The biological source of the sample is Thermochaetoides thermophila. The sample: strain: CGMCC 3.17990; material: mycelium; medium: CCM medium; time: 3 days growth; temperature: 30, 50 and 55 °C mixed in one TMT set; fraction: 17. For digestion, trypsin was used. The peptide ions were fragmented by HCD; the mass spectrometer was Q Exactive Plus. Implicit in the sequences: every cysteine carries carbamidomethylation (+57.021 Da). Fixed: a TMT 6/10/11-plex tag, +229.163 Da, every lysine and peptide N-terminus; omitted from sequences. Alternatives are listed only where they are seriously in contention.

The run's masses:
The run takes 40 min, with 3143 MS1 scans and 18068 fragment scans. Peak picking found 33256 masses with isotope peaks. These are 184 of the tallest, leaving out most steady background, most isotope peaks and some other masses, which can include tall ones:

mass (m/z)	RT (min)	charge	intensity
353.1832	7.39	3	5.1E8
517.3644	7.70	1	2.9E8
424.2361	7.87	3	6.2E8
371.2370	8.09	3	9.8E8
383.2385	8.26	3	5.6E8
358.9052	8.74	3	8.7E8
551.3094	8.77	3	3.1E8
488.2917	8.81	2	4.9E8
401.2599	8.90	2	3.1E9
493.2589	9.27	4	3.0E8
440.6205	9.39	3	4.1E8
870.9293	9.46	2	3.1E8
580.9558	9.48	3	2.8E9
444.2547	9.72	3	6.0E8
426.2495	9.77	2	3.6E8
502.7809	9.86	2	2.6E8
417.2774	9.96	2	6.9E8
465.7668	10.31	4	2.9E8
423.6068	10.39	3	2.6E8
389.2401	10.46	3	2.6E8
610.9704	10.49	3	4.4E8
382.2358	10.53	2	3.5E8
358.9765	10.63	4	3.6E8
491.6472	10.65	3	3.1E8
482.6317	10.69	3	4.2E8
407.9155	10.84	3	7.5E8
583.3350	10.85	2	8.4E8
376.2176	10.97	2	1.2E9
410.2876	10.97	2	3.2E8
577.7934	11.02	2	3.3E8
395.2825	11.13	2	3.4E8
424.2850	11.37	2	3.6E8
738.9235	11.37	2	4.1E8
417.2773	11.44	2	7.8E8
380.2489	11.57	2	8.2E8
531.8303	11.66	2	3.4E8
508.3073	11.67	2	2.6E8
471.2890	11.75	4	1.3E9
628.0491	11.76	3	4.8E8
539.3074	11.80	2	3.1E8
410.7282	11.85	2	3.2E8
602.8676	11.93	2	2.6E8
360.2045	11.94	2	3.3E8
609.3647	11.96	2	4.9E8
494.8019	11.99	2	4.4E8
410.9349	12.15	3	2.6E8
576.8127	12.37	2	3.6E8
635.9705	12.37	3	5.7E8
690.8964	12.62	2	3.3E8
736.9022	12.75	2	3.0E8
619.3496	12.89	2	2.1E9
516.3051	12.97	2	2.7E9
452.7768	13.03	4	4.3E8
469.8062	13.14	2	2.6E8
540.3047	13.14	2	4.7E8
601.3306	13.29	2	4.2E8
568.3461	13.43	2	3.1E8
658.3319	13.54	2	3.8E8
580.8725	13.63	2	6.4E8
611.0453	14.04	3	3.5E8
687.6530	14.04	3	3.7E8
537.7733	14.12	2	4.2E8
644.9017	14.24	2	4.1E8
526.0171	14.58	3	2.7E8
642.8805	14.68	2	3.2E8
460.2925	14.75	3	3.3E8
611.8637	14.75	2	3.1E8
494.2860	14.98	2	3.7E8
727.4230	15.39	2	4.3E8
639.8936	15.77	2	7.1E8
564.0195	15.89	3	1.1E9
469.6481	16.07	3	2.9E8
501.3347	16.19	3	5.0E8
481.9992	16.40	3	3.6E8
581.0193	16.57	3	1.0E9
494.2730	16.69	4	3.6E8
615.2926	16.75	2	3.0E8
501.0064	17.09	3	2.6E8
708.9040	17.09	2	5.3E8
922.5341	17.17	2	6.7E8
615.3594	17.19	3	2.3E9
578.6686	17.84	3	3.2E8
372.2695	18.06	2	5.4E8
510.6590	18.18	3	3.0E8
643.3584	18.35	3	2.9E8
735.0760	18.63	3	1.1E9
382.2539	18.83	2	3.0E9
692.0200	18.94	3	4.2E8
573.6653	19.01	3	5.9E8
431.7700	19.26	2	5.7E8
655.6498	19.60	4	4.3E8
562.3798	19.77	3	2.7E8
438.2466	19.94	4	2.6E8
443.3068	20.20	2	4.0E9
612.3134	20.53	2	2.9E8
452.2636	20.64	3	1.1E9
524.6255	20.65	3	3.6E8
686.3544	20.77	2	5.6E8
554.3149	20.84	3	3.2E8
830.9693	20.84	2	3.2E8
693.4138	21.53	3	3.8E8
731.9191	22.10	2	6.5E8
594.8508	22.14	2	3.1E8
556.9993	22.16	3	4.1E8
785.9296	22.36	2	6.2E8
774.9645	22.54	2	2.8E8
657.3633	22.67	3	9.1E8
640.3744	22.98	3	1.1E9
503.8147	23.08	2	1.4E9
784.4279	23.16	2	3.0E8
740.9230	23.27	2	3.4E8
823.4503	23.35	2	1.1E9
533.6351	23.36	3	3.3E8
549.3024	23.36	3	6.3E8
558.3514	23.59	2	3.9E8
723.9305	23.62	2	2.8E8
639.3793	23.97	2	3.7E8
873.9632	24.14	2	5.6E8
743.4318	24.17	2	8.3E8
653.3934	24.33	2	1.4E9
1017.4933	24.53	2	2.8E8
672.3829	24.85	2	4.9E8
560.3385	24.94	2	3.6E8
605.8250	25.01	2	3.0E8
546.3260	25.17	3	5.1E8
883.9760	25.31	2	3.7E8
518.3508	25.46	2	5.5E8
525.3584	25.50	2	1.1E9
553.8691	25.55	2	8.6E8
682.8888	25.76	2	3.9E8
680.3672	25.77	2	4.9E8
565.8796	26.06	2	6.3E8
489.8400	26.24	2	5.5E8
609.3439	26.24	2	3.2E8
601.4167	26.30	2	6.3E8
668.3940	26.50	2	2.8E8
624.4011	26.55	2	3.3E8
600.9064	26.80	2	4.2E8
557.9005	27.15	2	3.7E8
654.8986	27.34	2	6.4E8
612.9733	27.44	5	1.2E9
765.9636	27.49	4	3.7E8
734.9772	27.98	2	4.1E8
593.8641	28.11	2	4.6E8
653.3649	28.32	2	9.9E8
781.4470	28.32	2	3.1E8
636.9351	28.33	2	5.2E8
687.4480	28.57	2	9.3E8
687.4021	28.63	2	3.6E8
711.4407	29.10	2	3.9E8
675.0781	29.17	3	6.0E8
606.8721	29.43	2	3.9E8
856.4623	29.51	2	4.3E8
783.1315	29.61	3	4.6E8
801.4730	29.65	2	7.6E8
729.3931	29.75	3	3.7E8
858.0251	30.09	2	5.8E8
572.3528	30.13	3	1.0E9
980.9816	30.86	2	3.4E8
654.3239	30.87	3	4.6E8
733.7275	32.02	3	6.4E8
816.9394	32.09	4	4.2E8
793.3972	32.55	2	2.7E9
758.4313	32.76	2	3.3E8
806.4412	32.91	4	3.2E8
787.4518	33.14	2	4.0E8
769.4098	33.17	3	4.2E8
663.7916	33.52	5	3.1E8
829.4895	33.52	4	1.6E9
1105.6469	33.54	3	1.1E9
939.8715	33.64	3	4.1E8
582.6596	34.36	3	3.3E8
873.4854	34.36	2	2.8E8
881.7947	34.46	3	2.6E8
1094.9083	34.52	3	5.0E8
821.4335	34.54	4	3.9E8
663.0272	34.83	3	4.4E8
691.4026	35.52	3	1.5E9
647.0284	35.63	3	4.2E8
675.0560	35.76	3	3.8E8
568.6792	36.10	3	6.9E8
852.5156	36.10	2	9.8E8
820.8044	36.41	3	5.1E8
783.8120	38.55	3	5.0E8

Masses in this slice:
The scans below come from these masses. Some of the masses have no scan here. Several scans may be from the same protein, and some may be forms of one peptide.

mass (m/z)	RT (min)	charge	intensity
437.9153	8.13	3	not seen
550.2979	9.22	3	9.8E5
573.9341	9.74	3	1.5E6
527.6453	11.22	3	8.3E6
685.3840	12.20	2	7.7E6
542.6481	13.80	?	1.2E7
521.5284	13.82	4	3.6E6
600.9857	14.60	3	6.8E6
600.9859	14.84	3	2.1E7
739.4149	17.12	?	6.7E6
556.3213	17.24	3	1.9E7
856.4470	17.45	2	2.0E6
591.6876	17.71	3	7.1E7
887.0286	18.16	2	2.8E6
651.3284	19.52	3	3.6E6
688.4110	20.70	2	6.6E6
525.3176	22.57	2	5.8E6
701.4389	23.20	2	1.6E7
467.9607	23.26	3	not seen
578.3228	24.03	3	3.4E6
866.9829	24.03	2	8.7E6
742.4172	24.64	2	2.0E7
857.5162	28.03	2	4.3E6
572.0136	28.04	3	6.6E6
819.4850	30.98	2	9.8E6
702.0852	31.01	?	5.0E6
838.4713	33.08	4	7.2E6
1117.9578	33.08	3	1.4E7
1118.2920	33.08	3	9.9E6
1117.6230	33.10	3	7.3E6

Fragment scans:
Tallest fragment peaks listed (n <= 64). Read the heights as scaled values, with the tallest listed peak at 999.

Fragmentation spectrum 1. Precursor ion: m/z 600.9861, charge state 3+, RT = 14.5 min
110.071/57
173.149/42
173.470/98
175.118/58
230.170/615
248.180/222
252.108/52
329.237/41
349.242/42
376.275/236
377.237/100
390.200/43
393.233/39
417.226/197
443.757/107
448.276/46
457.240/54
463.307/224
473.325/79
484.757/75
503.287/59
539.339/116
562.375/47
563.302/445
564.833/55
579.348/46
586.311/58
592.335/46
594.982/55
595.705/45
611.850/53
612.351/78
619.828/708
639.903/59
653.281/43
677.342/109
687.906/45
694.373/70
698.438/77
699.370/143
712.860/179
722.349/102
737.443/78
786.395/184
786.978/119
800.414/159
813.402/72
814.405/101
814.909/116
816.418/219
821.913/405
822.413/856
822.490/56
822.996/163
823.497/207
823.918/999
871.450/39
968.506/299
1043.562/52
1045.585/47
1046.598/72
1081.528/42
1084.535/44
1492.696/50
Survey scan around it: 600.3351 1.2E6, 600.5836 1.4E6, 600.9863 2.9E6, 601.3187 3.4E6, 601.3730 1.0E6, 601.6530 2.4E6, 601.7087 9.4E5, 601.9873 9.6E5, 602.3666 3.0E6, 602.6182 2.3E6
Candidates, best first: {"FAN(+0.98)GGRPATCYK": 0.99}
Fragment matches: tag ion at 230.170; a1 at 349.242; y1 at 376.275; b1 at 377.237; b6 2+ at 417.226; b2 at 448.276; b7-NH3 2+ at 457.240; y6 2+ at 484.757; y2 at 539.339; b3 at 563.302; precursor-H2O 3+ at 594.982; y9 2+ at 619.828; b5 at 677.342; y3 at 699.370; y11 2+ at 712.860; y4 at 800.414; b6-NH3 at 816.418; y5 at 871.450; y6 at 968.506

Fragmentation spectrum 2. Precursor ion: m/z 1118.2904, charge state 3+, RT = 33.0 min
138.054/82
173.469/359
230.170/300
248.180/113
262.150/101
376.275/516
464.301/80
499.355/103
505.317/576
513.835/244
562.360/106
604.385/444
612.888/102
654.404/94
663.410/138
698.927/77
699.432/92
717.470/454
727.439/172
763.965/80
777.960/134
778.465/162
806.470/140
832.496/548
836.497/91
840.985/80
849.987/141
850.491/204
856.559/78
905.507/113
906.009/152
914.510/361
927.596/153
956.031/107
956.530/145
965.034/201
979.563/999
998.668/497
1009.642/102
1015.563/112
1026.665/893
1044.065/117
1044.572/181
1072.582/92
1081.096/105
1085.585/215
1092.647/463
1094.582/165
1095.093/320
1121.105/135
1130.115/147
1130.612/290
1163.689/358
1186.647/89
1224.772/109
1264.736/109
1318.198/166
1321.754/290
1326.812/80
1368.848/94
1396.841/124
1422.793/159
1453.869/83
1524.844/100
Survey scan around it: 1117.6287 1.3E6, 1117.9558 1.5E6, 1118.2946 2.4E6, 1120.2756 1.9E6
Candidates, best first: {"LRPFIAVPTTAGTGSETTGTAIFDLVEK at M+2": 0.99}
Fragment matches: tag ion at 230.170; y1 at 376.275; b6 2+ at 464.301; b2 at 499.355; y2 at 505.317; b7 2+ at 513.835; b8 2+ at 562.360; y3 at 604.385; b9 2+ at 612.888; b10-H2O 2+ at 654.404; b10 2+ at 663.410; b11 2+ at 698.927; b11 2+ M+1 at 699.432; y4 at 717.470; b12 2+ at 727.439; b13 2+ at 777.960; b13 2+ M+1 at 778.465; b14 2+ at 806.470; y5 at 832.496; b15-H2O 2+ at 840.985; b15 2+ at 849.987; b15 2+ M+1 at 850.491; b5 at 856.559; b16-H2O 2+ at 905.507; b16-H2O 2+ M+1 at 906.009; b16 2+ at 914.510; b6 at 927.596; b17-H2O 2+ at 956.031; b17-H2O 2+ M+1 at 956.530; b17 2+ at 965.034; y6 at 979.563; a7 at 998.668; b7-NH3 at 1009.642; b18 2+ at 1015.563; b7 at 1026.665; b19 2+ at 1044.065; b19 2+ M+1 at 1044.572; b20-H2O 2+ at 1085.585; y7 at 1092.647; b20 2+ at 1094.582; b20 2+ M+1 at 1095.093; b21-H2O 2+ at 1121.105; b21 2+ at 1130.115; b21 2+ M+1 at 1130.612; y8 at 1163.689; b22 2+ at 1186.647; b9 at 1224.772; y9 at 1264.736; y10 at 1321.754; a11 at 1368.848; b11 at 1396.841; y11 at 1422.793; b12 at 1453.869

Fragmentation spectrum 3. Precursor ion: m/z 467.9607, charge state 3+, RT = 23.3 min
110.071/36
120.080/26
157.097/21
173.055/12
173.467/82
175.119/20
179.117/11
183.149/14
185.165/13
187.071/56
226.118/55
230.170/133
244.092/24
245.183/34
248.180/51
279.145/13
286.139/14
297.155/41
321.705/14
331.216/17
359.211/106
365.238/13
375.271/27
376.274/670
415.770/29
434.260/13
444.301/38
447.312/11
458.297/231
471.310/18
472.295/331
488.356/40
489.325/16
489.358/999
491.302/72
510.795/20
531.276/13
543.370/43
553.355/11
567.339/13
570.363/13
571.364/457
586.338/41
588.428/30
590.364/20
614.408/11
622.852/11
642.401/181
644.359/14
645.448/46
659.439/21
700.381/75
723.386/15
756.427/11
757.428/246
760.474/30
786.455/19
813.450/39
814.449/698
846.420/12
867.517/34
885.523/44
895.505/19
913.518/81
Candidates, best first: {"ELVADGVLK": 0.99}
Fragment matches: int. GV at 157.097; int. DG at 173.055; int. AD at 187.071; tag ion at 230.170; int. ADG at 244.092; y2 2+ at 245.183; int. VAD at 286.139; a1 at 331.216; b1 at 359.211; y1 at 376.274; a2 at 444.301; b2 at 472.295; y2 at 489.358; a3 at 543.370; b3-H2O at 553.355; b3 at 571.364; y3 at 588.428; a4 at 614.408; b4 at 642.401; y4 at 645.448; b5 at 757.428; y5 at 760.474; a6 at 786.455; b6 at 814.449; a7 at 885.523; b7-H2O at 895.505; b7 at 913.518

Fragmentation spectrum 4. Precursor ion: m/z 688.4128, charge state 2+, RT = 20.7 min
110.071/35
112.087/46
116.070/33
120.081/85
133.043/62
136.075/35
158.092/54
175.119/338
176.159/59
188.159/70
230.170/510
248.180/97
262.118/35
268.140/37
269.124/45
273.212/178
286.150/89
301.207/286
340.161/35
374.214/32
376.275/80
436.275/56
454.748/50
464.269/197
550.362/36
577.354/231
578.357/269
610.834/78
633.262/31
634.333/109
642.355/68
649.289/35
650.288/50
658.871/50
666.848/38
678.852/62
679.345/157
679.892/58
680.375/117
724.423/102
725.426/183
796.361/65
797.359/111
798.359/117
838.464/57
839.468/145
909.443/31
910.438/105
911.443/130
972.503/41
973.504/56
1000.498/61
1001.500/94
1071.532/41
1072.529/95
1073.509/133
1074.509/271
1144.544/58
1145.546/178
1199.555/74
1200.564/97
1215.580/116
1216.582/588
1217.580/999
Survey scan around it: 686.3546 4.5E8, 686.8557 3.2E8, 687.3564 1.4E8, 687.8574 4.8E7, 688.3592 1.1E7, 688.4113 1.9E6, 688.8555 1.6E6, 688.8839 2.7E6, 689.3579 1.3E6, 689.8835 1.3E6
Candidates, best first: {"VEELVNSK": 0.85, "something else": 0.15}
Fragment matches: tag ion at 230.170; y1 at 376.275; y3 at 577.354; precursor-NH3 2+ at 679.892

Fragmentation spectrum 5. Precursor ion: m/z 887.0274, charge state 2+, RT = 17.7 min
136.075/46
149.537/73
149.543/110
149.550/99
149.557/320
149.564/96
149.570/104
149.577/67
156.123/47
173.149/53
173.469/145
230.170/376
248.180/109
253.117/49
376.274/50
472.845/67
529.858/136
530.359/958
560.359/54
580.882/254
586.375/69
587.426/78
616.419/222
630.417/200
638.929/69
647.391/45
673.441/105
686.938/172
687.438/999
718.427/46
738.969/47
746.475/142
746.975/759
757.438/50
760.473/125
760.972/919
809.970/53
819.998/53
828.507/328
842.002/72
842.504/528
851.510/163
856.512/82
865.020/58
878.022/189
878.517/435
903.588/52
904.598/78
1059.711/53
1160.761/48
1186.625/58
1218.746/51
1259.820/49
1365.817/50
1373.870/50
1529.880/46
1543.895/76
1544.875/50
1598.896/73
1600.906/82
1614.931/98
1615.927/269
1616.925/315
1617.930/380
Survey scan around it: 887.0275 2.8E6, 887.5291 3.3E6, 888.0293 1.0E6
Candidates, best first: {"KKDTVNFYA": 0.95}
Fragment matches: imm Y at 136.075; tag ion at 230.170; y2 at 253.117; b4 2+ at 580.882; b1 at 587.426; b5 2+ at 630.417; b6 2+ at 687.438; b7 2+ at 760.972; b8 2+ at 842.504; precursor-H2O 2+ at 878.022; precursor-NH3 2+ at 878.517; b3 at 1059.711; b4 at 1160.761; y8 at 1186.625; b5 at 1259.820; b6 at 1373.870
Likely interfering peptide: VAGAATGVVVASPSK (2+), giving y1 at 376.274; y3 at 560.359; y4 at 647.391; y5 at 718.427; b7 at 757.438; b8 at 856.512

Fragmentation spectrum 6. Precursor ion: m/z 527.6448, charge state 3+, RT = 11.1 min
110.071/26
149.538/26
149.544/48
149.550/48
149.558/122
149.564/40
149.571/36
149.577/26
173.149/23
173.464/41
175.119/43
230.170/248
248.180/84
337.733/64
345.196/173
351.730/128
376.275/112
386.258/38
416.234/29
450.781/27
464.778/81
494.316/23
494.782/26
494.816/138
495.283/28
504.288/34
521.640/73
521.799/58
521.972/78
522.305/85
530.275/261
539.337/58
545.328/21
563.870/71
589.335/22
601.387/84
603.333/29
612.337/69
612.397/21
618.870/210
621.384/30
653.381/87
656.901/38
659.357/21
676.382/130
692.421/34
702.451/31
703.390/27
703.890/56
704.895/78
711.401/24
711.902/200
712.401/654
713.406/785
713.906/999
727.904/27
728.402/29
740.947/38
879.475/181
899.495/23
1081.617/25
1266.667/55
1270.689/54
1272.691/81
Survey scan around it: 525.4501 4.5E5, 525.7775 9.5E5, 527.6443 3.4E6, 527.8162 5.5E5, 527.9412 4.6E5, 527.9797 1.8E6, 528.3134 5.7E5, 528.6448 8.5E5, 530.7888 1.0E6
Candidates, best first: {"DKPENYK": 0.99}
Fragment matches: tag ion at 230.170; b1 at 345.196; b2 2+ at 351.730; y1 at 376.275; b4 2+ at 464.778; precursor-H2O 3+ at 521.640; b5 2+ at 521.799; precursor-NH3 3+ at 521.972; precursor-NH3 3+ M+1 at 522.305; y2 at 539.337; b6 2+ at 603.333; y6 2+ at 618.870; y3 at 653.381; b2 at 702.451; y5 at 879.475

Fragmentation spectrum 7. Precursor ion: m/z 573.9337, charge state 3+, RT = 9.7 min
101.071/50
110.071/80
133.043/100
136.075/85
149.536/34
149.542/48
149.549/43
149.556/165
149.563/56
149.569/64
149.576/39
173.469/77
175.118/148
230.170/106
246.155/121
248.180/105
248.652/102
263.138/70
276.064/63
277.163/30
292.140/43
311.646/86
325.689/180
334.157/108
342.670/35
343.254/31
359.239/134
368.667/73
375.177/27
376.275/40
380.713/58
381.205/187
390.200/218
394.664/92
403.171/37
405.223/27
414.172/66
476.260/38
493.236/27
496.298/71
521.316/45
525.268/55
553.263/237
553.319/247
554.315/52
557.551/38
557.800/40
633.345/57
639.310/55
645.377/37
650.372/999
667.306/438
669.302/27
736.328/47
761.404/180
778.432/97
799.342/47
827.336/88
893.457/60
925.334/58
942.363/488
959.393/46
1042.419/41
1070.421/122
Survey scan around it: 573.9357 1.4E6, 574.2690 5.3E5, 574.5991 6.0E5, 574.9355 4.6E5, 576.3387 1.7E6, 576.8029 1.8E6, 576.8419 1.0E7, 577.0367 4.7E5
Candidates, best first: {"CYNCDQPGHLAR": 0.99}
Fragment matches: imm Q at 101.071; imm H at 110.071; imm C(cam) at 133.043; imm Y at 136.075; y1 at 175.118; tag ion at 230.170; y2 at 246.155; y4 2+ at 248.652; int. CD at 276.064; y5 2+ at 277.163; int. PGH at 292.140; y6 2+ at 325.689; y3 at 359.239; y7-NH3 2+ at 381.205; b1 at 390.200; int. PGHL at 405.223; int. PGHLA at 476.260; y4 at 496.298; a2 at 525.268; b2 at 553.263; y5 at 553.319; y6-NH3 at 633.345; a3 at 639.310; y6 at 650.372; b3 at 667.306; y7-NH3 at 761.404; y7 at 778.432; a4 at 799.342; b4 at 827.336; y8 at 893.457; b5-NH3 at 925.334; b5 at 942.363; a6 at 1042.419; b6 at 1070.421

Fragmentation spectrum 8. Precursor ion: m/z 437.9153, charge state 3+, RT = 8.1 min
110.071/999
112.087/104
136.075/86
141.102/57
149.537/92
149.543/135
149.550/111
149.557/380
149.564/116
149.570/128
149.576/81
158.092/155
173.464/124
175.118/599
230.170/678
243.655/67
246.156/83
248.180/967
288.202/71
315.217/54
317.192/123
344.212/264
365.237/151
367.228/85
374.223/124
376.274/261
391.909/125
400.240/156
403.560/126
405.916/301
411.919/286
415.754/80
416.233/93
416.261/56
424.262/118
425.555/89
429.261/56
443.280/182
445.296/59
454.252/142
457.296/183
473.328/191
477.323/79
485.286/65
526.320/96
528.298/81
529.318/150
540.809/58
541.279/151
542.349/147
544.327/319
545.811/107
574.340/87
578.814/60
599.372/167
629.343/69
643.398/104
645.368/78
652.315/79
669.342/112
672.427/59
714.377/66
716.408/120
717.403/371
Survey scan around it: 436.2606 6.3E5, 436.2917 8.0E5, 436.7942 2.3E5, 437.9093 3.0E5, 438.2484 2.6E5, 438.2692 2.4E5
Candidates, best first: {"NLSVQSHAAR": 0.99}
Fragment matches: imm H at 110.071; imm R-NH3 at 112.087; y1-NH3 at 158.092; y1 at 175.118; tag ion at 230.170; y2 at 246.156; y3 at 317.192; b1 at 344.212; y4 at 454.252; b2 at 457.296; b3-H2O at 526.320; y5 at 541.279; b3 at 544.327; b4 at 643.398; y6-NH3 at 652.315; y6 at 669.342

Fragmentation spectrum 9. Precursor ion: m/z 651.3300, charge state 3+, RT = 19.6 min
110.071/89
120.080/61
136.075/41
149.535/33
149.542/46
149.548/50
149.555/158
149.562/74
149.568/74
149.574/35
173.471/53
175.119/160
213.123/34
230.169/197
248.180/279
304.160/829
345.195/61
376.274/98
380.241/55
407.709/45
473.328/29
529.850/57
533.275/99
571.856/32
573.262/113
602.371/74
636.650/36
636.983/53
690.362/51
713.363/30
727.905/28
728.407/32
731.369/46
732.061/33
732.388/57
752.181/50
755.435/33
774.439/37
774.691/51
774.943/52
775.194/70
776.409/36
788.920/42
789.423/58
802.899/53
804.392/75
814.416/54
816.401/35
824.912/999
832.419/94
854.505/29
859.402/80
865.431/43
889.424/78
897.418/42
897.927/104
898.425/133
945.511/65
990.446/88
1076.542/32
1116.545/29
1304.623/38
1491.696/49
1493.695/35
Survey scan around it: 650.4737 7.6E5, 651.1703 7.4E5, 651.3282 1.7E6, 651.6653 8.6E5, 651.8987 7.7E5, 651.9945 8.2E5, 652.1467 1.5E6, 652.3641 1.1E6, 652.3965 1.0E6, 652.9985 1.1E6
Candidates, best first: {"DTSPTTLMFRPGDER": 0.99}
Fragment matches: imm F at 120.080; y1 at 175.119; tag ion at 230.169; y2 at 304.160; b1 at 345.195; b3 at 533.275; y5 at 573.262; b10 2+ at 690.362; b5-H2O at 713.363; b5 at 731.369; y14 2+ at 804.392; b6-H2O at 814.416; b13-NH3 2+ at 816.401; b13 2+ at 824.912; b6 at 832.419; y7-NH3 at 859.402; b14 2+ at 889.424; b7 at 945.511; y8-NH3 at 990.446; b8 at 1076.542; y11-H2O at 1304.623

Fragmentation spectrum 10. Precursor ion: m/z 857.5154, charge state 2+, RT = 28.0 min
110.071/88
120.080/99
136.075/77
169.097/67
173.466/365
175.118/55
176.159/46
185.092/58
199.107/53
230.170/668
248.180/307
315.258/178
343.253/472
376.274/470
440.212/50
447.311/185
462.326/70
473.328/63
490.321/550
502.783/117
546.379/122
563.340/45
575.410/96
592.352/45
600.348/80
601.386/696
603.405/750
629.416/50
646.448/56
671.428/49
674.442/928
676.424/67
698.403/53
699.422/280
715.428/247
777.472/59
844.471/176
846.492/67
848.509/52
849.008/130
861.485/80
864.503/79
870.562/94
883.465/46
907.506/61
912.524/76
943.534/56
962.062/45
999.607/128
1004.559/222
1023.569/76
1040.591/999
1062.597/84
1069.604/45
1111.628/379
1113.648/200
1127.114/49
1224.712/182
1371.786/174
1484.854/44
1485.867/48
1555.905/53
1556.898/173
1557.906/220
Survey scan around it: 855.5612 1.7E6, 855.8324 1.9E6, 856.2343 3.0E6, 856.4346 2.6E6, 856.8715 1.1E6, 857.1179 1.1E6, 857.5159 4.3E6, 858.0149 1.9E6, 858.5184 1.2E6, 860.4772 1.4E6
Candidates, best first: {"LFLAPVENPQK": 0.99}
Fragment matches: imm F at 120.080; int. AP at 169.097; tag ion at 230.170; a1 at 315.258; b1 at 343.253; y1 at 376.274; int. PVEN at 440.212; a2 at 462.326; b2 at 490.321; a3 at 575.410; y3 at 601.386; b3 at 603.405; a4 at 646.448; b4 at 674.442; y4-NH3 at 698.403; y4 at 715.428; y5 at 844.471; precursor-H2O 2+ at 848.509; precursor-NH3 2+ at 849.008; b6 at 870.562; y6 at 943.534; b7 at 999.607; y7-NH3 at 1023.569; y7 at 1040.591; y8 at 1111.628; b8 at 1113.648; y9 at 1224.712; y10 at 1371.786

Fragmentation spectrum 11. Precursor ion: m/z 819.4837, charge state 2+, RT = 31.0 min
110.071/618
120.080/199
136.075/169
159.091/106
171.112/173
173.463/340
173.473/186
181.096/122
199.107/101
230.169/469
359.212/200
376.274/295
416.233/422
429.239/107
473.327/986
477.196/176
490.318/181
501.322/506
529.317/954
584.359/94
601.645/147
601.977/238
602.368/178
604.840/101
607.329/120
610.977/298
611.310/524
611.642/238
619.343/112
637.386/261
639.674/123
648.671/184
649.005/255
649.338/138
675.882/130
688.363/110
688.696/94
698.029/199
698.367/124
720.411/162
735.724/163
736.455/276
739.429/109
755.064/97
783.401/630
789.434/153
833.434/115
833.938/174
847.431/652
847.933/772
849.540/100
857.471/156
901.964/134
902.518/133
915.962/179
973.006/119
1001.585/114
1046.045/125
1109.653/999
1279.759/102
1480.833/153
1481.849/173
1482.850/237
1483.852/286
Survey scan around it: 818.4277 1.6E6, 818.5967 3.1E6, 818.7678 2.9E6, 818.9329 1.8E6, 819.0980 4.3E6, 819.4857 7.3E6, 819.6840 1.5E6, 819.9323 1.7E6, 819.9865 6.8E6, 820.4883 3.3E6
Candidates, best first: {"EGIPYIVFNK": 0.99}
Fragment matches: imm F at 120.080; imm Y at 136.075; tag ion at 230.169; b1 at 359.212; y1 at 376.274; b2 at 416.233; y2 at 490.318; a3 at 501.322; b3 at 529.317; y3 at 637.386; y4 at 736.455; b5 at 789.434; y5 at 849.540; b6 at 902.518; b7 at 1001.585; y7 at 1109.653; y9 at 1279.759

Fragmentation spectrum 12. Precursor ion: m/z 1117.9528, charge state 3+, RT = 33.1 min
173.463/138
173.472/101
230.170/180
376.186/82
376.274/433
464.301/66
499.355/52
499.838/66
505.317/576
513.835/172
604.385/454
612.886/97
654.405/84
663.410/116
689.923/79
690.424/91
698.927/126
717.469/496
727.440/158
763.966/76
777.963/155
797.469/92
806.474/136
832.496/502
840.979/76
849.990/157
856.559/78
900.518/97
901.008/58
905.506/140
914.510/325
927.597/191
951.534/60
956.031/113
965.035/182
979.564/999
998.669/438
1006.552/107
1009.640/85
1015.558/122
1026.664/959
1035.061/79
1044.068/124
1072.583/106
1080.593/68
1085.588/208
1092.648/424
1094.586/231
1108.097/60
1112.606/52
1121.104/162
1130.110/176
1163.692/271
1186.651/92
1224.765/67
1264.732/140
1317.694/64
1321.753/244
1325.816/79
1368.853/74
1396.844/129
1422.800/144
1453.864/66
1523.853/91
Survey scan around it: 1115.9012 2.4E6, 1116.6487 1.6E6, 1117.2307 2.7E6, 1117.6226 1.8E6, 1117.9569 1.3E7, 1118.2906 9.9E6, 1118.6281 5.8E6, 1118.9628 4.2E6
Candidates, best first: {"LRPFIAVPTTAGTGSETTGTAIFDLVEK at M+1": 0.99}
Fragment matches: tag ion at 230.170; int. IFD at 376.186; y1 at 376.274; b6 2+ at 464.301; b2 at 499.355; y2 at 505.317; b7 2+ at 513.835; y3 at 604.385; b9 2+ at 612.886; b10-H2O 2+ at 654.405; b10 2+ at 663.410; b11-H2O 2+ at 689.923; b11-H2O 2+ M+1 at 690.424; b11 2+ at 698.927; y4 at 717.469; b12 2+ at 727.440; b13 2+ at 777.963; b14-H2O 2+ at 797.469; b14 2+ at 806.474; y5 at 832.496; b15-H2O 2+ at 840.979; b15 2+ at 849.990; b5 at 856.559; b16-H2O 2+ at 905.506; b16 2+ at 914.510; b6 at 927.597; b17-H2O 2+ at 956.031; b17 2+ at 965.035; y6 at 979.564; a7 at 998.669; b18-H2O 2+ at 1006.552; b7-NH3 at 1009.640; b18 2+ at 1015.558; b7 at 1026.664; b19-H2O 2+ at 1035.061; b19 2+ at 1044.068; b20-H2O 2+ at 1085.588; y7 at 1092.648; b20 2+ at 1094.586; b21-H2O 2+ at 1121.104; b21 2+ at 1130.110; y8 at 1163.692; b22 2+ at 1186.651; b9 at 1224.765; y9 at 1264.732; b24 2+ at 1317.694; y10 at 1321.753; b10 at 1325.816; a11 at 1368.853; b11 at 1396.844; y11 at 1422.800; b12 at 1453.864; y12 at 1523.853

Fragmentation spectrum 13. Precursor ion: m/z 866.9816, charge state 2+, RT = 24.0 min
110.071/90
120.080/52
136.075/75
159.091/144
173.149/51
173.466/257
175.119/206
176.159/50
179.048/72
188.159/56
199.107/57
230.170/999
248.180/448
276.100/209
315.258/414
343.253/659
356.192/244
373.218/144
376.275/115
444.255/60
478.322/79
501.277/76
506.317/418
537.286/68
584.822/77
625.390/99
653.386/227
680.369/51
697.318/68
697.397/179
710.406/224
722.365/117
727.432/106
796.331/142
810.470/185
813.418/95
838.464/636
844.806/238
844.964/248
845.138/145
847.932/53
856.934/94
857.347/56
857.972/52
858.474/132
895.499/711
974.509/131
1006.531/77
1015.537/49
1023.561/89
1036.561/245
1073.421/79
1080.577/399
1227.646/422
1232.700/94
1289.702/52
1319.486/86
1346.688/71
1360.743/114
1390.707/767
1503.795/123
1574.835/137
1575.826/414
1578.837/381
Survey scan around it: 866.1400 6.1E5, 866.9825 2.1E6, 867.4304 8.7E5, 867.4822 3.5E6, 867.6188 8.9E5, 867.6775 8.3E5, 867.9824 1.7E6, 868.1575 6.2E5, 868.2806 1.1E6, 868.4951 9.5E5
Candidates, best first: {"IYFGQPTPVGAPTR": 0.99}
Fragment matches: imm F at 120.080; imm Y at 136.075; y1 at 175.119; int. PT at 199.107; tag ion at 230.170; a1 at 315.258; b1 at 343.253; y3-NH3 at 356.192; y3 at 373.218; y4 at 444.255; a2 at 478.322; y5 at 501.277; b2 at 506.317; a3 at 625.390; b3 at 653.386; y7-NH3 at 680.369; y7 at 697.397; b4 at 710.406; a5 at 810.470; b5 at 838.464; precursor-H2O 2+ at 857.972; precursor-NH3 2+ at 858.474; y9 at 895.499; y10-NH3 at 1006.531; y10 at 1023.561; b7 at 1036.561; y11 at 1080.577; y12 at 1227.646; b10 at 1289.702; b11 at 1360.743; y13 at 1390.707

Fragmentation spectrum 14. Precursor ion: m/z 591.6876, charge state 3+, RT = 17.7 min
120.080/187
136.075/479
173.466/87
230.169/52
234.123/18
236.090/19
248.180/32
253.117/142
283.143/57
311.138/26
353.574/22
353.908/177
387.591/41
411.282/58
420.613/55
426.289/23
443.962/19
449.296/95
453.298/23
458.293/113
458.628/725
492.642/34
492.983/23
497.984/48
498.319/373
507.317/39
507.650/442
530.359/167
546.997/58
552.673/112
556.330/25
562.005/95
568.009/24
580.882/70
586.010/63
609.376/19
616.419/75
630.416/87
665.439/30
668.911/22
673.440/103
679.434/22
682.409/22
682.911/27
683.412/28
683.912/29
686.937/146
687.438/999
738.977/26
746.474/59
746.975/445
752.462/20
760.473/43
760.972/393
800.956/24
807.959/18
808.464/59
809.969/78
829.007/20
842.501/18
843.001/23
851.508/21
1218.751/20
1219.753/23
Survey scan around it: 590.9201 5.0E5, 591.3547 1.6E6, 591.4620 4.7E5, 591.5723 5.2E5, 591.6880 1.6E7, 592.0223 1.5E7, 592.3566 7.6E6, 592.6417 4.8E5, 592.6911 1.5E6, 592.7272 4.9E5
The same neutral mass as scan 5, in a different charge state and at about the same time. Recurring here: that scan's b4 2+, b5 2+, b6 2+, b7 2+, b8 2+ and y2.
Candidates, best first: {"KKDTVNFYA": 0.99}
Fragment matches: imm F at 120.080; imm Y at 136.075; tag ion at 230.169; y2 at 253.117; b3 2+ at 530.359; b4 2+ at 580.882; precursor-NH3 3+ at 586.010; b5 2+ at 630.416; b6 2+ at 687.438; b7-NH3 2+ at 752.462; b7 2+ at 760.972; b8 2+ at 842.501; b8 2+ M+1 at 843.001

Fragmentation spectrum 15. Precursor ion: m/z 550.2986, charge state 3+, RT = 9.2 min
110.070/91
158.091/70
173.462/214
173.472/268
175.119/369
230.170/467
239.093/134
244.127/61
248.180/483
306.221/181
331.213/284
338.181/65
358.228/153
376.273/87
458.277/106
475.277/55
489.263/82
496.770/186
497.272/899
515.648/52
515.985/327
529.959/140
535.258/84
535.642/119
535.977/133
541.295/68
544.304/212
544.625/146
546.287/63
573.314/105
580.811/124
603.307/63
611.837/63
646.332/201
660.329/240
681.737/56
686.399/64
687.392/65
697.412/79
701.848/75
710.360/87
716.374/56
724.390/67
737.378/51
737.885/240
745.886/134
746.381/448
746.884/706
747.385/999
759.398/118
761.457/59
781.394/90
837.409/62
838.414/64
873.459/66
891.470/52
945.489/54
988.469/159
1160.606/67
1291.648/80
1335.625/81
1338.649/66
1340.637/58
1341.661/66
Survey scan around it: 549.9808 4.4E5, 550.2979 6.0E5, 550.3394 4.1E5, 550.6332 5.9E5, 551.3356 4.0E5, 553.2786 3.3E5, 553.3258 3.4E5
Candidates, best first: {"QMGGGVGGDKER": 0.99}
Fragment matches: y1-NH3 at 158.091; y1 at 175.119; tag ion at 230.170; y3 2+ at 331.213; b1 at 358.228; b2 at 489.263; precursor-H2O 3+ at 544.304; precursor-NH3 3+ at 544.625; b3 at 546.287; y10 2+ at 580.811; b4 at 603.307; y11 2+ at 646.332; b5 at 660.329; b11 2+ at 737.885; b6 at 759.398; y6-NH3 at 873.459; b9 at 988.469; y10 at 1160.606; y11 at 1291.648

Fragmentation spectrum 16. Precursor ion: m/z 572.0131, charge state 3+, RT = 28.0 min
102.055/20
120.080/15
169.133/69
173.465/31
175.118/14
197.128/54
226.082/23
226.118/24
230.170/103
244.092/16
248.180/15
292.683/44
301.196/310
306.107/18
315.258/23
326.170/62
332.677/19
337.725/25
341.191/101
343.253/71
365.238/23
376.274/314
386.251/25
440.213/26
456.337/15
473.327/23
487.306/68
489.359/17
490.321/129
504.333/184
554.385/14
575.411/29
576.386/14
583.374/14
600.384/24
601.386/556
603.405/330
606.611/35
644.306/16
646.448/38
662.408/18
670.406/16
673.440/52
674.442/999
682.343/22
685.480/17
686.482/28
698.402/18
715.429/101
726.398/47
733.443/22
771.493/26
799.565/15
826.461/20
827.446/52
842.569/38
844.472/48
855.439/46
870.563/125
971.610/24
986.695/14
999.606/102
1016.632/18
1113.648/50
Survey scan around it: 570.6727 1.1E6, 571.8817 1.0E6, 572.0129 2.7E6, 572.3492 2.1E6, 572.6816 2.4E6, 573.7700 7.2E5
The same neutral mass as scan 10, at another charge and at about the same time. Shared peaks include that scan's b4, b6, b7, b8, y1, y3, y4 and y5.
Candidates, best first: {"LFLAPVENPQK": 0.99}
Fragment matches: imm E at 102.055; imm F at 120.080; int. PV-CO at 169.133; int. PV at 197.128; int. EN-H2O at 226.082; int. PQ at 226.118; tag ion at 230.170; int. EN at 244.092; y3-NH3 2+ at 292.683; y3 2+ at 301.196; a1 at 315.258; int. PVE at 326.170; b1 at 343.253; y1 at 376.274; int. PVEN at 440.213; y2-NH3 at 487.306; b2 at 490.321; y2 at 504.333; a3 at 575.411; y3-H2O at 583.374; y3 at 601.386; b3 at 603.405; a4 at 646.448; b4 at 674.442; y4-NH3 at 698.402; y4 at 715.429; b5 at 771.493; y5-H2O at 826.461; y5-NH3 at 827.446; a6 at 842.569; y5 at 844.472; b6 at 870.563; a7 at 971.610; b7 at 999.606; b8 at 1113.648

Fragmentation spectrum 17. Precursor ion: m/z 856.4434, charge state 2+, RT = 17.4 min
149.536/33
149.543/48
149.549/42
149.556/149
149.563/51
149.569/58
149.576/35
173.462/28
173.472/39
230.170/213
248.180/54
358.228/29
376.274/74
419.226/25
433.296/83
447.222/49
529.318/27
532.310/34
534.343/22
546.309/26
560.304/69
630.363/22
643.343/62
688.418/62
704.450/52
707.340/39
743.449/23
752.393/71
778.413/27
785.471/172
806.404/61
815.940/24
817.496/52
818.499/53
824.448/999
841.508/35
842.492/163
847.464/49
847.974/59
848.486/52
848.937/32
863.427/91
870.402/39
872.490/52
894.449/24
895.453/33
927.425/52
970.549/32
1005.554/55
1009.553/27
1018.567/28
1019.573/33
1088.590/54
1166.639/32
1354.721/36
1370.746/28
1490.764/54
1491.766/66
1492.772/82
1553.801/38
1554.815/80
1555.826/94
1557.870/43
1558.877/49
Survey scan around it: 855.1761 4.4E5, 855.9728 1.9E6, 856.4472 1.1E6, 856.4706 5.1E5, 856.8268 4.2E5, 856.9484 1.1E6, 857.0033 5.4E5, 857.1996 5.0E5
Candidates, best first: {"GCLM(+15.99)YGPPGTGK": 0.99}
Fragment matches: tag ion at 230.170; y1 at 376.274; a2 at 419.226; y2 at 433.296; b2 at 447.222; a3 at 532.310; y3 at 534.343; b3 at 560.304; b4-CH4SO at 643.343; y5 at 688.418; b4 at 707.340; y6 at 785.471; b5-CH4SO at 806.404; precursor-CH4SO 2+ at 824.448; y7 at 842.492; b6-CH4SO at 863.427; b5 at 870.402; b6 at 927.425; y8 at 1005.554; y9-CH4SO at 1088.590
Likely interfering peptide: LGETIEHSQIK (2+), giving b3 at 529.318; b4 at 630.363; y4 at 704.450; b5 at 743.449; y5 at 841.508; b6 at 872.490; y6 at 970.549; b7 at 1009.553; y10 at 1370.746

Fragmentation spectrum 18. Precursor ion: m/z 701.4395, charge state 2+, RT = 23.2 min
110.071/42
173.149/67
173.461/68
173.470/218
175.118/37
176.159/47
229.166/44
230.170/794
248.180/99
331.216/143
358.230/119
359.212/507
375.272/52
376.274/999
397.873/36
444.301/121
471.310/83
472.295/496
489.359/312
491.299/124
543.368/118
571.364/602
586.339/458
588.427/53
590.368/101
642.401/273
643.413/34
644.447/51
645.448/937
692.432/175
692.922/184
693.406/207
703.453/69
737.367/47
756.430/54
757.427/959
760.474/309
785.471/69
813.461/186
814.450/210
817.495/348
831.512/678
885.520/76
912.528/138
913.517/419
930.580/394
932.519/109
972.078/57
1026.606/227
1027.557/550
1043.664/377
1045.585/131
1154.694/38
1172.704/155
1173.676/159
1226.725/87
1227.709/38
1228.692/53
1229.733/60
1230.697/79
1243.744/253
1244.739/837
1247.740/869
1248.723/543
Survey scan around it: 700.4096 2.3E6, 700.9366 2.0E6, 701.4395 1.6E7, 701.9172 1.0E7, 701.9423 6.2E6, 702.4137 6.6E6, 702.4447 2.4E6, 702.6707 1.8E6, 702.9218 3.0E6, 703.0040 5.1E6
Same neutral mass as scan 3, at another charge and at about the same time. The peaks in common include that scan's b5, b6, b7, y1, y2, y3, y4 and y5.
Candidates, best first: {"ELVADGVLK": 0.99}
Fragment matches: tag ion at 230.170; a1 at 331.216; b1 at 359.212; y1 at 376.274; a2 at 444.301; b2 at 472.295; y2 at 489.359; a3 at 543.368; b3 at 571.364; y3 at 588.427; b4 at 642.401; y4 at 645.448; precursor-H2O 2+ at 692.432; precursor-NH3 2+ at 692.922; b5 at 757.427; y5 at 760.474; b6 at 814.450; y6 at 831.512; a7 at 885.520; b7 at 913.517; y7 at 930.580; b8 at 1026.606; y8 at 1043.664

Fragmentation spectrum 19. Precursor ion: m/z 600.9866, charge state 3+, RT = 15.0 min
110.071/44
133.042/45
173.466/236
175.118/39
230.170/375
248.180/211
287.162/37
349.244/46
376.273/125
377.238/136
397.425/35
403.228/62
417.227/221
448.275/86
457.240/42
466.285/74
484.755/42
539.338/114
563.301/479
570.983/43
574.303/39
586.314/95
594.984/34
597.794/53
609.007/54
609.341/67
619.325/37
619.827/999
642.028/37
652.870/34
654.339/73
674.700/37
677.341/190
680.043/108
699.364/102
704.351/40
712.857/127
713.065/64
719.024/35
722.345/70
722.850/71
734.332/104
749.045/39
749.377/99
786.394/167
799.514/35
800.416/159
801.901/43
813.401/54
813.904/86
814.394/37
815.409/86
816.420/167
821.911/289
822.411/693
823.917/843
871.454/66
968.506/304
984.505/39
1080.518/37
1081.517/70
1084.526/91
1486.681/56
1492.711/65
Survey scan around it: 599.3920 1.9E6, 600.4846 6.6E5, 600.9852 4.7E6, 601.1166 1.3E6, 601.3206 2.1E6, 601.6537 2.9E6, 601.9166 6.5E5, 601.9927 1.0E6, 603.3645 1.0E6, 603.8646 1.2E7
Same precursor as scan 1. The peaks in common include that scan's y2, y3, y4, y5, y6, y6 2+, y9 2+ and y11 2+.
Candidates, best first: {"FAN(+0.98)GGRPATCYK": 0.99}
Fragment matches: imm C(cam) at 133.042; tag ion at 230.170; a1 at 349.244; y1 at 376.273; b1 at 377.238; b6 2+ at 417.227; b2 at 448.275; b7-NH3 2+ at 457.240; y6 2+ at 484.755; y2 at 539.338; b3 at 563.301; precursor-H2O 3+ at 594.984; y9 2+ at 619.827; b5 at 677.341; y3 at 699.364; y11 2+ at 712.857; y4 at 800.416; b6-NH3 at 816.420; y5 at 871.454; y6 at 968.506; b8-NH3 at 984.505

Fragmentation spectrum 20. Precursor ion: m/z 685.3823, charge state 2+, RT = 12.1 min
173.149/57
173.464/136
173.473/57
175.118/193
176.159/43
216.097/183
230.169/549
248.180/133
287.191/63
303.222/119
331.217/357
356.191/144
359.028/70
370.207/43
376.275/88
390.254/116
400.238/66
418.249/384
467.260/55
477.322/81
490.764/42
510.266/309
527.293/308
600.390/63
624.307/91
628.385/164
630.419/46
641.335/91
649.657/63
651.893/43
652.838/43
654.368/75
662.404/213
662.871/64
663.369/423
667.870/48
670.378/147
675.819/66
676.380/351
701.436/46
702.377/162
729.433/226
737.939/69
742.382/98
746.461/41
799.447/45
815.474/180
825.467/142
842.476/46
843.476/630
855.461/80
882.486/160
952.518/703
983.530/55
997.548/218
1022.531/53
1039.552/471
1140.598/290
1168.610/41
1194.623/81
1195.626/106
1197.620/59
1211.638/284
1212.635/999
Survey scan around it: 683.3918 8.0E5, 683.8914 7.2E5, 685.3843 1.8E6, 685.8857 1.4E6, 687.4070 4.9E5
Candidates, best first: {"TSPLTNPGPTR": 0.99}
Fragment matches: y1 at 175.118; int. TN at 216.097; tag ion at 230.169; a1 at 303.222; b1 at 331.217; y3-NH3 at 356.191; a2 at 390.254; b2-H2O at 400.238; b2 at 418.249; y5-NH3 at 510.266; y5 at 527.293; a4 at 600.390; y6-NH3 at 624.307; b4 at 628.385; y6 at 641.335; precursor-H2O 2+ at 676.380; a5 at 701.436; b5 at 729.433; y7 at 742.382; b6-H2O at 825.467; b6 at 843.476; y8 at 855.461; y9 at 952.518; b8 at 997.548; y10-NH3 at 1022.531; y10 at 1039.552

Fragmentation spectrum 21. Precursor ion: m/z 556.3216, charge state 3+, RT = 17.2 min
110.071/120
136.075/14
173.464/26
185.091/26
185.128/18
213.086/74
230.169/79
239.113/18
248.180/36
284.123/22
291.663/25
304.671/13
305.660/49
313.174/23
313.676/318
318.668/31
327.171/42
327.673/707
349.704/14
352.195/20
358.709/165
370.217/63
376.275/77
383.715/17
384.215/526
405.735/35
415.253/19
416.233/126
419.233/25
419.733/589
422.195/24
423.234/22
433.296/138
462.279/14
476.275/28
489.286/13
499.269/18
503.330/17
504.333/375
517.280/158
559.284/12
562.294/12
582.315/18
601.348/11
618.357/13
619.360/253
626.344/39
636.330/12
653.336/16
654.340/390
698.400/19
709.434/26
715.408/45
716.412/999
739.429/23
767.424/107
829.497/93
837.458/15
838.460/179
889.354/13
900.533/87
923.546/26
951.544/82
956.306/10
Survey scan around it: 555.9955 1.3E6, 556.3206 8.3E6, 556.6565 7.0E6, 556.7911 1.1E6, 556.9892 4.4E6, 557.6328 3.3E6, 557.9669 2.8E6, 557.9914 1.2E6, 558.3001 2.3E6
Candidates, best first: {"ADTHLALPDAGK": 0.99}
Fragment matches: imm H at 110.071; int. PD-CO at 185.091; int. LA at 185.128; int. PD at 213.086; tag ion at 230.169; int. TH at 239.113; int. PDA at 284.123; b4-H2O 2+ at 318.668; b4 2+ at 327.673; y5-H2O 2+ at 349.704; int. THL at 352.195; y5 2+ at 358.709; y1 at 376.275; b5 2+ at 384.215; y6 2+ at 415.253; b2 at 416.233; b6 2+ at 419.733; int. THLA at 423.234; y2 at 433.296; b7 2+ at 476.275; a3 at 489.286; b3-H2O at 499.269; y3 at 504.333; b3 at 517.280; b9 2+ at 582.315; y4-H2O at 601.348; y4 at 619.360; a4 at 626.344; b4-H2O at 636.330; b4 at 654.340; y5-H2O at 698.400; y5 at 716.412; a5 at 739.429; b5 at 767.424; y6 at 829.497; b6 at 838.460; y7 at 900.533; a7 at 923.546; b7 at 951.544

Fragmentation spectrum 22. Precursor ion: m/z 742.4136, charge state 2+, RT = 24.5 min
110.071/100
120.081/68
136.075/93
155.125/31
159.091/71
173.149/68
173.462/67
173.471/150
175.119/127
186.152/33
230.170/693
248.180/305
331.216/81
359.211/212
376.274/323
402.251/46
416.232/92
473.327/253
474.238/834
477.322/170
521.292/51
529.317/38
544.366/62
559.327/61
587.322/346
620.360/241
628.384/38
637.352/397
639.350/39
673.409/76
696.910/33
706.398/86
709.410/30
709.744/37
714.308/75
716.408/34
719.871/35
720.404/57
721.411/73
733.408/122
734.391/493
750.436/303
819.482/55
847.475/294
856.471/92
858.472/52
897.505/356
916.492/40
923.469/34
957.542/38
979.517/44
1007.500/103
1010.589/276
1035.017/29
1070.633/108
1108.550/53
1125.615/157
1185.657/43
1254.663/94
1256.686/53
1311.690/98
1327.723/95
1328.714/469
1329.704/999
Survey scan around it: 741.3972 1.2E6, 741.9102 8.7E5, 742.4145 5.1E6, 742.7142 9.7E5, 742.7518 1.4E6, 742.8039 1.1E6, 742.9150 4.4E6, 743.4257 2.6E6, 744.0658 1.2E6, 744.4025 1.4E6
Candidates, best first: {"EDIFICTK": 0.99}
Fragment matches: imm F at 120.081; tag ion at 230.170; a1 at 331.216; b1 at 359.211; y1 at 376.274; b2 at 474.238; y2 at 477.322; a3 at 559.327; b3 at 587.322; y3 at 637.352; a4 at 706.398; precursor-H2O 2+ at 733.408; b4 at 734.391; y4 at 750.436; a5 at 819.482; b5 at 847.475; y5 at 897.505; b6 at 1007.500; y6 at 1010.589; b7 at 1108.550; y7 at 1125.615

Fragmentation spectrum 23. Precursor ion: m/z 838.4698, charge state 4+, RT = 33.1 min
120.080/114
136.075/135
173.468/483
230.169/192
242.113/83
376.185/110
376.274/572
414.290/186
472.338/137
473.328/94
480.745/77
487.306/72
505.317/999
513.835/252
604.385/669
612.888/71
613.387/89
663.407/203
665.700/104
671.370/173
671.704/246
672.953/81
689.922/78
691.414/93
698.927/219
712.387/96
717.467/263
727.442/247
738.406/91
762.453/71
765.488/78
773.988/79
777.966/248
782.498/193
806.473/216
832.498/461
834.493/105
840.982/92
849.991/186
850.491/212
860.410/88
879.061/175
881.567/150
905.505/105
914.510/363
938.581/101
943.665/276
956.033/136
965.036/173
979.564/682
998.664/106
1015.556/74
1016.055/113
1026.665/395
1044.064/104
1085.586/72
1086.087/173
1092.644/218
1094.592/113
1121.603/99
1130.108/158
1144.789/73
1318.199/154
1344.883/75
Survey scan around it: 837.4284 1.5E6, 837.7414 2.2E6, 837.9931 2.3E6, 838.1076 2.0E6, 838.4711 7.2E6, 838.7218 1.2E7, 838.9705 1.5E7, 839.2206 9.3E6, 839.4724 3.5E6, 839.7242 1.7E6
Candidates, best first: {"LRPFIAVPTTAGTGSETTGTAIFDLVEK": 0.99}
Fragment matches: imm F at 120.080; tag ion at 230.169; int. IFD at 376.185; y1 at 376.274; y2-H2O at 487.306; y2 at 505.317; b7 2+ at 513.835; y3 at 604.385; b9 2+ at 612.888; b9 2+ M+1 at 613.387; b10 2+ at 663.407; b11-H2O 2+ at 689.922; b11 2+ at 698.927; y4 at 717.467; b12 2+ at 727.442; b13 2+ at 777.966; b14 2+ at 806.473; y5 at 832.498; b15-H2O 2+ at 840.982; b15 2+ at 849.991; b15 2+ M+1 at 850.491; b16-H2O 2+ at 905.505; b16 2+ at 914.510; b17-H2O 2+ at 956.033; b17 2+ at 965.036; y6 at 979.564; a7 at 998.664; b18 2+ at 1015.556; b18 2+ M+1 at 1016.055; b7 at 1026.665; b19 2+ at 1044.064; b20-H2O 2+ at 1085.586; b20-NH3 2+ at 1086.087; y7 at 1092.644; b20 2+ at 1094.592; b21-NH3 2+ at 1121.603; b21 2+ at 1130.108

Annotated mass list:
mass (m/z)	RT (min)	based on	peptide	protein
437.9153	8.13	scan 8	NLSVQSHAAR	Folliculin-interacting protein N-terminal domain-containing protein (G0S5T2)
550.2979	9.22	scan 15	QMGGGVGGDKER	Folliculin-interacting protein N-terminal domain-containing protein (G0S5T2)
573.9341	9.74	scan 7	CYNCDQPGHLAR	CCHC-type domain-containing protein (G0S9U5)
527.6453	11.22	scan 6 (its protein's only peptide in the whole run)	DKPENYK	non-specific serine/threonine protein kinase (G0S6N1) (rests on one peptide)
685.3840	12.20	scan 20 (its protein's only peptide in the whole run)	TSPLTNPGPTR	Uncharacterized protein (G0S1V7) (rests on one peptide)
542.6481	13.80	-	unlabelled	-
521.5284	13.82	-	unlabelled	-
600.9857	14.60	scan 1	FAN(+0.98)GGRPATCYK	CCHC-type domain-containing protein (G0S9U5)
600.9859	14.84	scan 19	FAN(+0.98)GGRPATCYK	CCHC-type domain-containing protein (G0S9U5)
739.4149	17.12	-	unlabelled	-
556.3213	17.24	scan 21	ADTHLALPDAGK	Putative calcineurin-binding protein (G0S253)
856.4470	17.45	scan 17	GCLM(+15.99)YGPPGTGK	26S proteasome regulatory subunit 6A (G0S6F9)
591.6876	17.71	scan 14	KKDTVNFYA	26S proteasome regulatory subunit 6A (G0S6F9)
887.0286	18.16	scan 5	KKDTVNFYA	26S proteasome regulatory subunit 6A (G0S6F9)
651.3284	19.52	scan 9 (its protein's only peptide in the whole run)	DTSPTTLMFRPGDER	Uncharacterized protein (G0SFF3) (rests on one peptide)
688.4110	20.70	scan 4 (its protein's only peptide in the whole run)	VEELVNSK	Putative acetoacetyl-CoA protein (G0S843) (rests on one peptide)
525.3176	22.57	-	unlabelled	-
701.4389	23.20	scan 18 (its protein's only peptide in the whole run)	ELVADGVLK	Putative dynein intermediate chain protein (G0SCF1) (rests on one peptide)
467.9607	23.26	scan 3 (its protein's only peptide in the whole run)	ELVADGVLK	Putative dynein intermediate chain protein (G0SCF1) (rests on one peptide)
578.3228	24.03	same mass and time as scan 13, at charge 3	IYFGQPTPVGAPTR	Putative calcineurin-binding protein (G0S253)
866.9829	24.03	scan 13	IYFGQPTPVGAPTR	Putative calcineurin-binding protein (G0S253)
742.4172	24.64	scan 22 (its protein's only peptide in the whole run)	EDIFICTK	NADP-dependent oxidoreductase domain-containing protein (G0S4W2) (rests on one peptide)
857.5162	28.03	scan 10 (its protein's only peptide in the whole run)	LFLAPVENPQK	Methyltransferase-like protein (G0S2S3) (rests on one peptide)
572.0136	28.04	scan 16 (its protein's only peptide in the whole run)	LFLAPVENPQK	Methyltransferase-like protein (G0S2S3) (rests on one peptide)
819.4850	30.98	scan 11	EGIPYIVFNK	Sulfite reductase [NADPH] flavoprotein component-like protein (G0S8T8)
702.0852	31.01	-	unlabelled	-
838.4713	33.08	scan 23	LRPFIAVPTTAGTGSETTGTAIFDLVEK	Sulfite reductase [NADPH] flavoprotein component-like protein (G0S8T8)
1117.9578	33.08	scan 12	LRPFIAVPTTAGTGSETTGTAIFDLVEK at M+1	Sulfite reductase [NADPH] flavoprotein component-like protein (G0S8T8)
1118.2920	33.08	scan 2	LRPFIAVPTTAGTGSETTGTAIFDLVEK at M+2	Sulfite reductase [NADPH] flavoprotein component-like protein (G0S8T8)
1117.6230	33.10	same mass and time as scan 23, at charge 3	LRPFIAVPTTAGTGSETTGTAIFDLVEK	Sulfite reductase [NADPH] flavoprotein component-like protein (G0S8T8)

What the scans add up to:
- Scans 1, 7 and 19: 2 peptides of CCHC-type domain-containing protein (CTHT_0047210, G0S9U5, Chaetomium thermophilum). These scans cover residues 41-52 and 75-86 of its 156 residues.
- Scans 2, 11, 12 and 23: 2 peptides of Sulfite reductase [NADPH] flavoprotein component-like protein (CTHT_0043350, G0S8T8, Chaetomium thermophilum). These scans cover residues 1164-1173 and 1242-1269 of its 1530 residues.
- Scans 5, 14 and 17: 2 peptides of 26S proteasome regulatory subunit 6A (CTHT_0034780, G0S6F9, Chaetomium thermophilum). These scans cover residues 239-250 and 448-456 of its 456 residues.
- Scans 8 and 15: 2 peptides of Folliculin-interacting protein N-terminal domain-containing protein (CTHT_0033520, G0S5T2, Chaetomium thermophilum). These scans cover residues 664-673 and 1239-1250 of its 1276 residues.
- Scans 13 and 21: 2 peptides of Putative calcineurin-binding protein (CTHT_0016020, G0S253, Chaetomium thermophilum). These scans cover residues 134-159 of its 289 residues.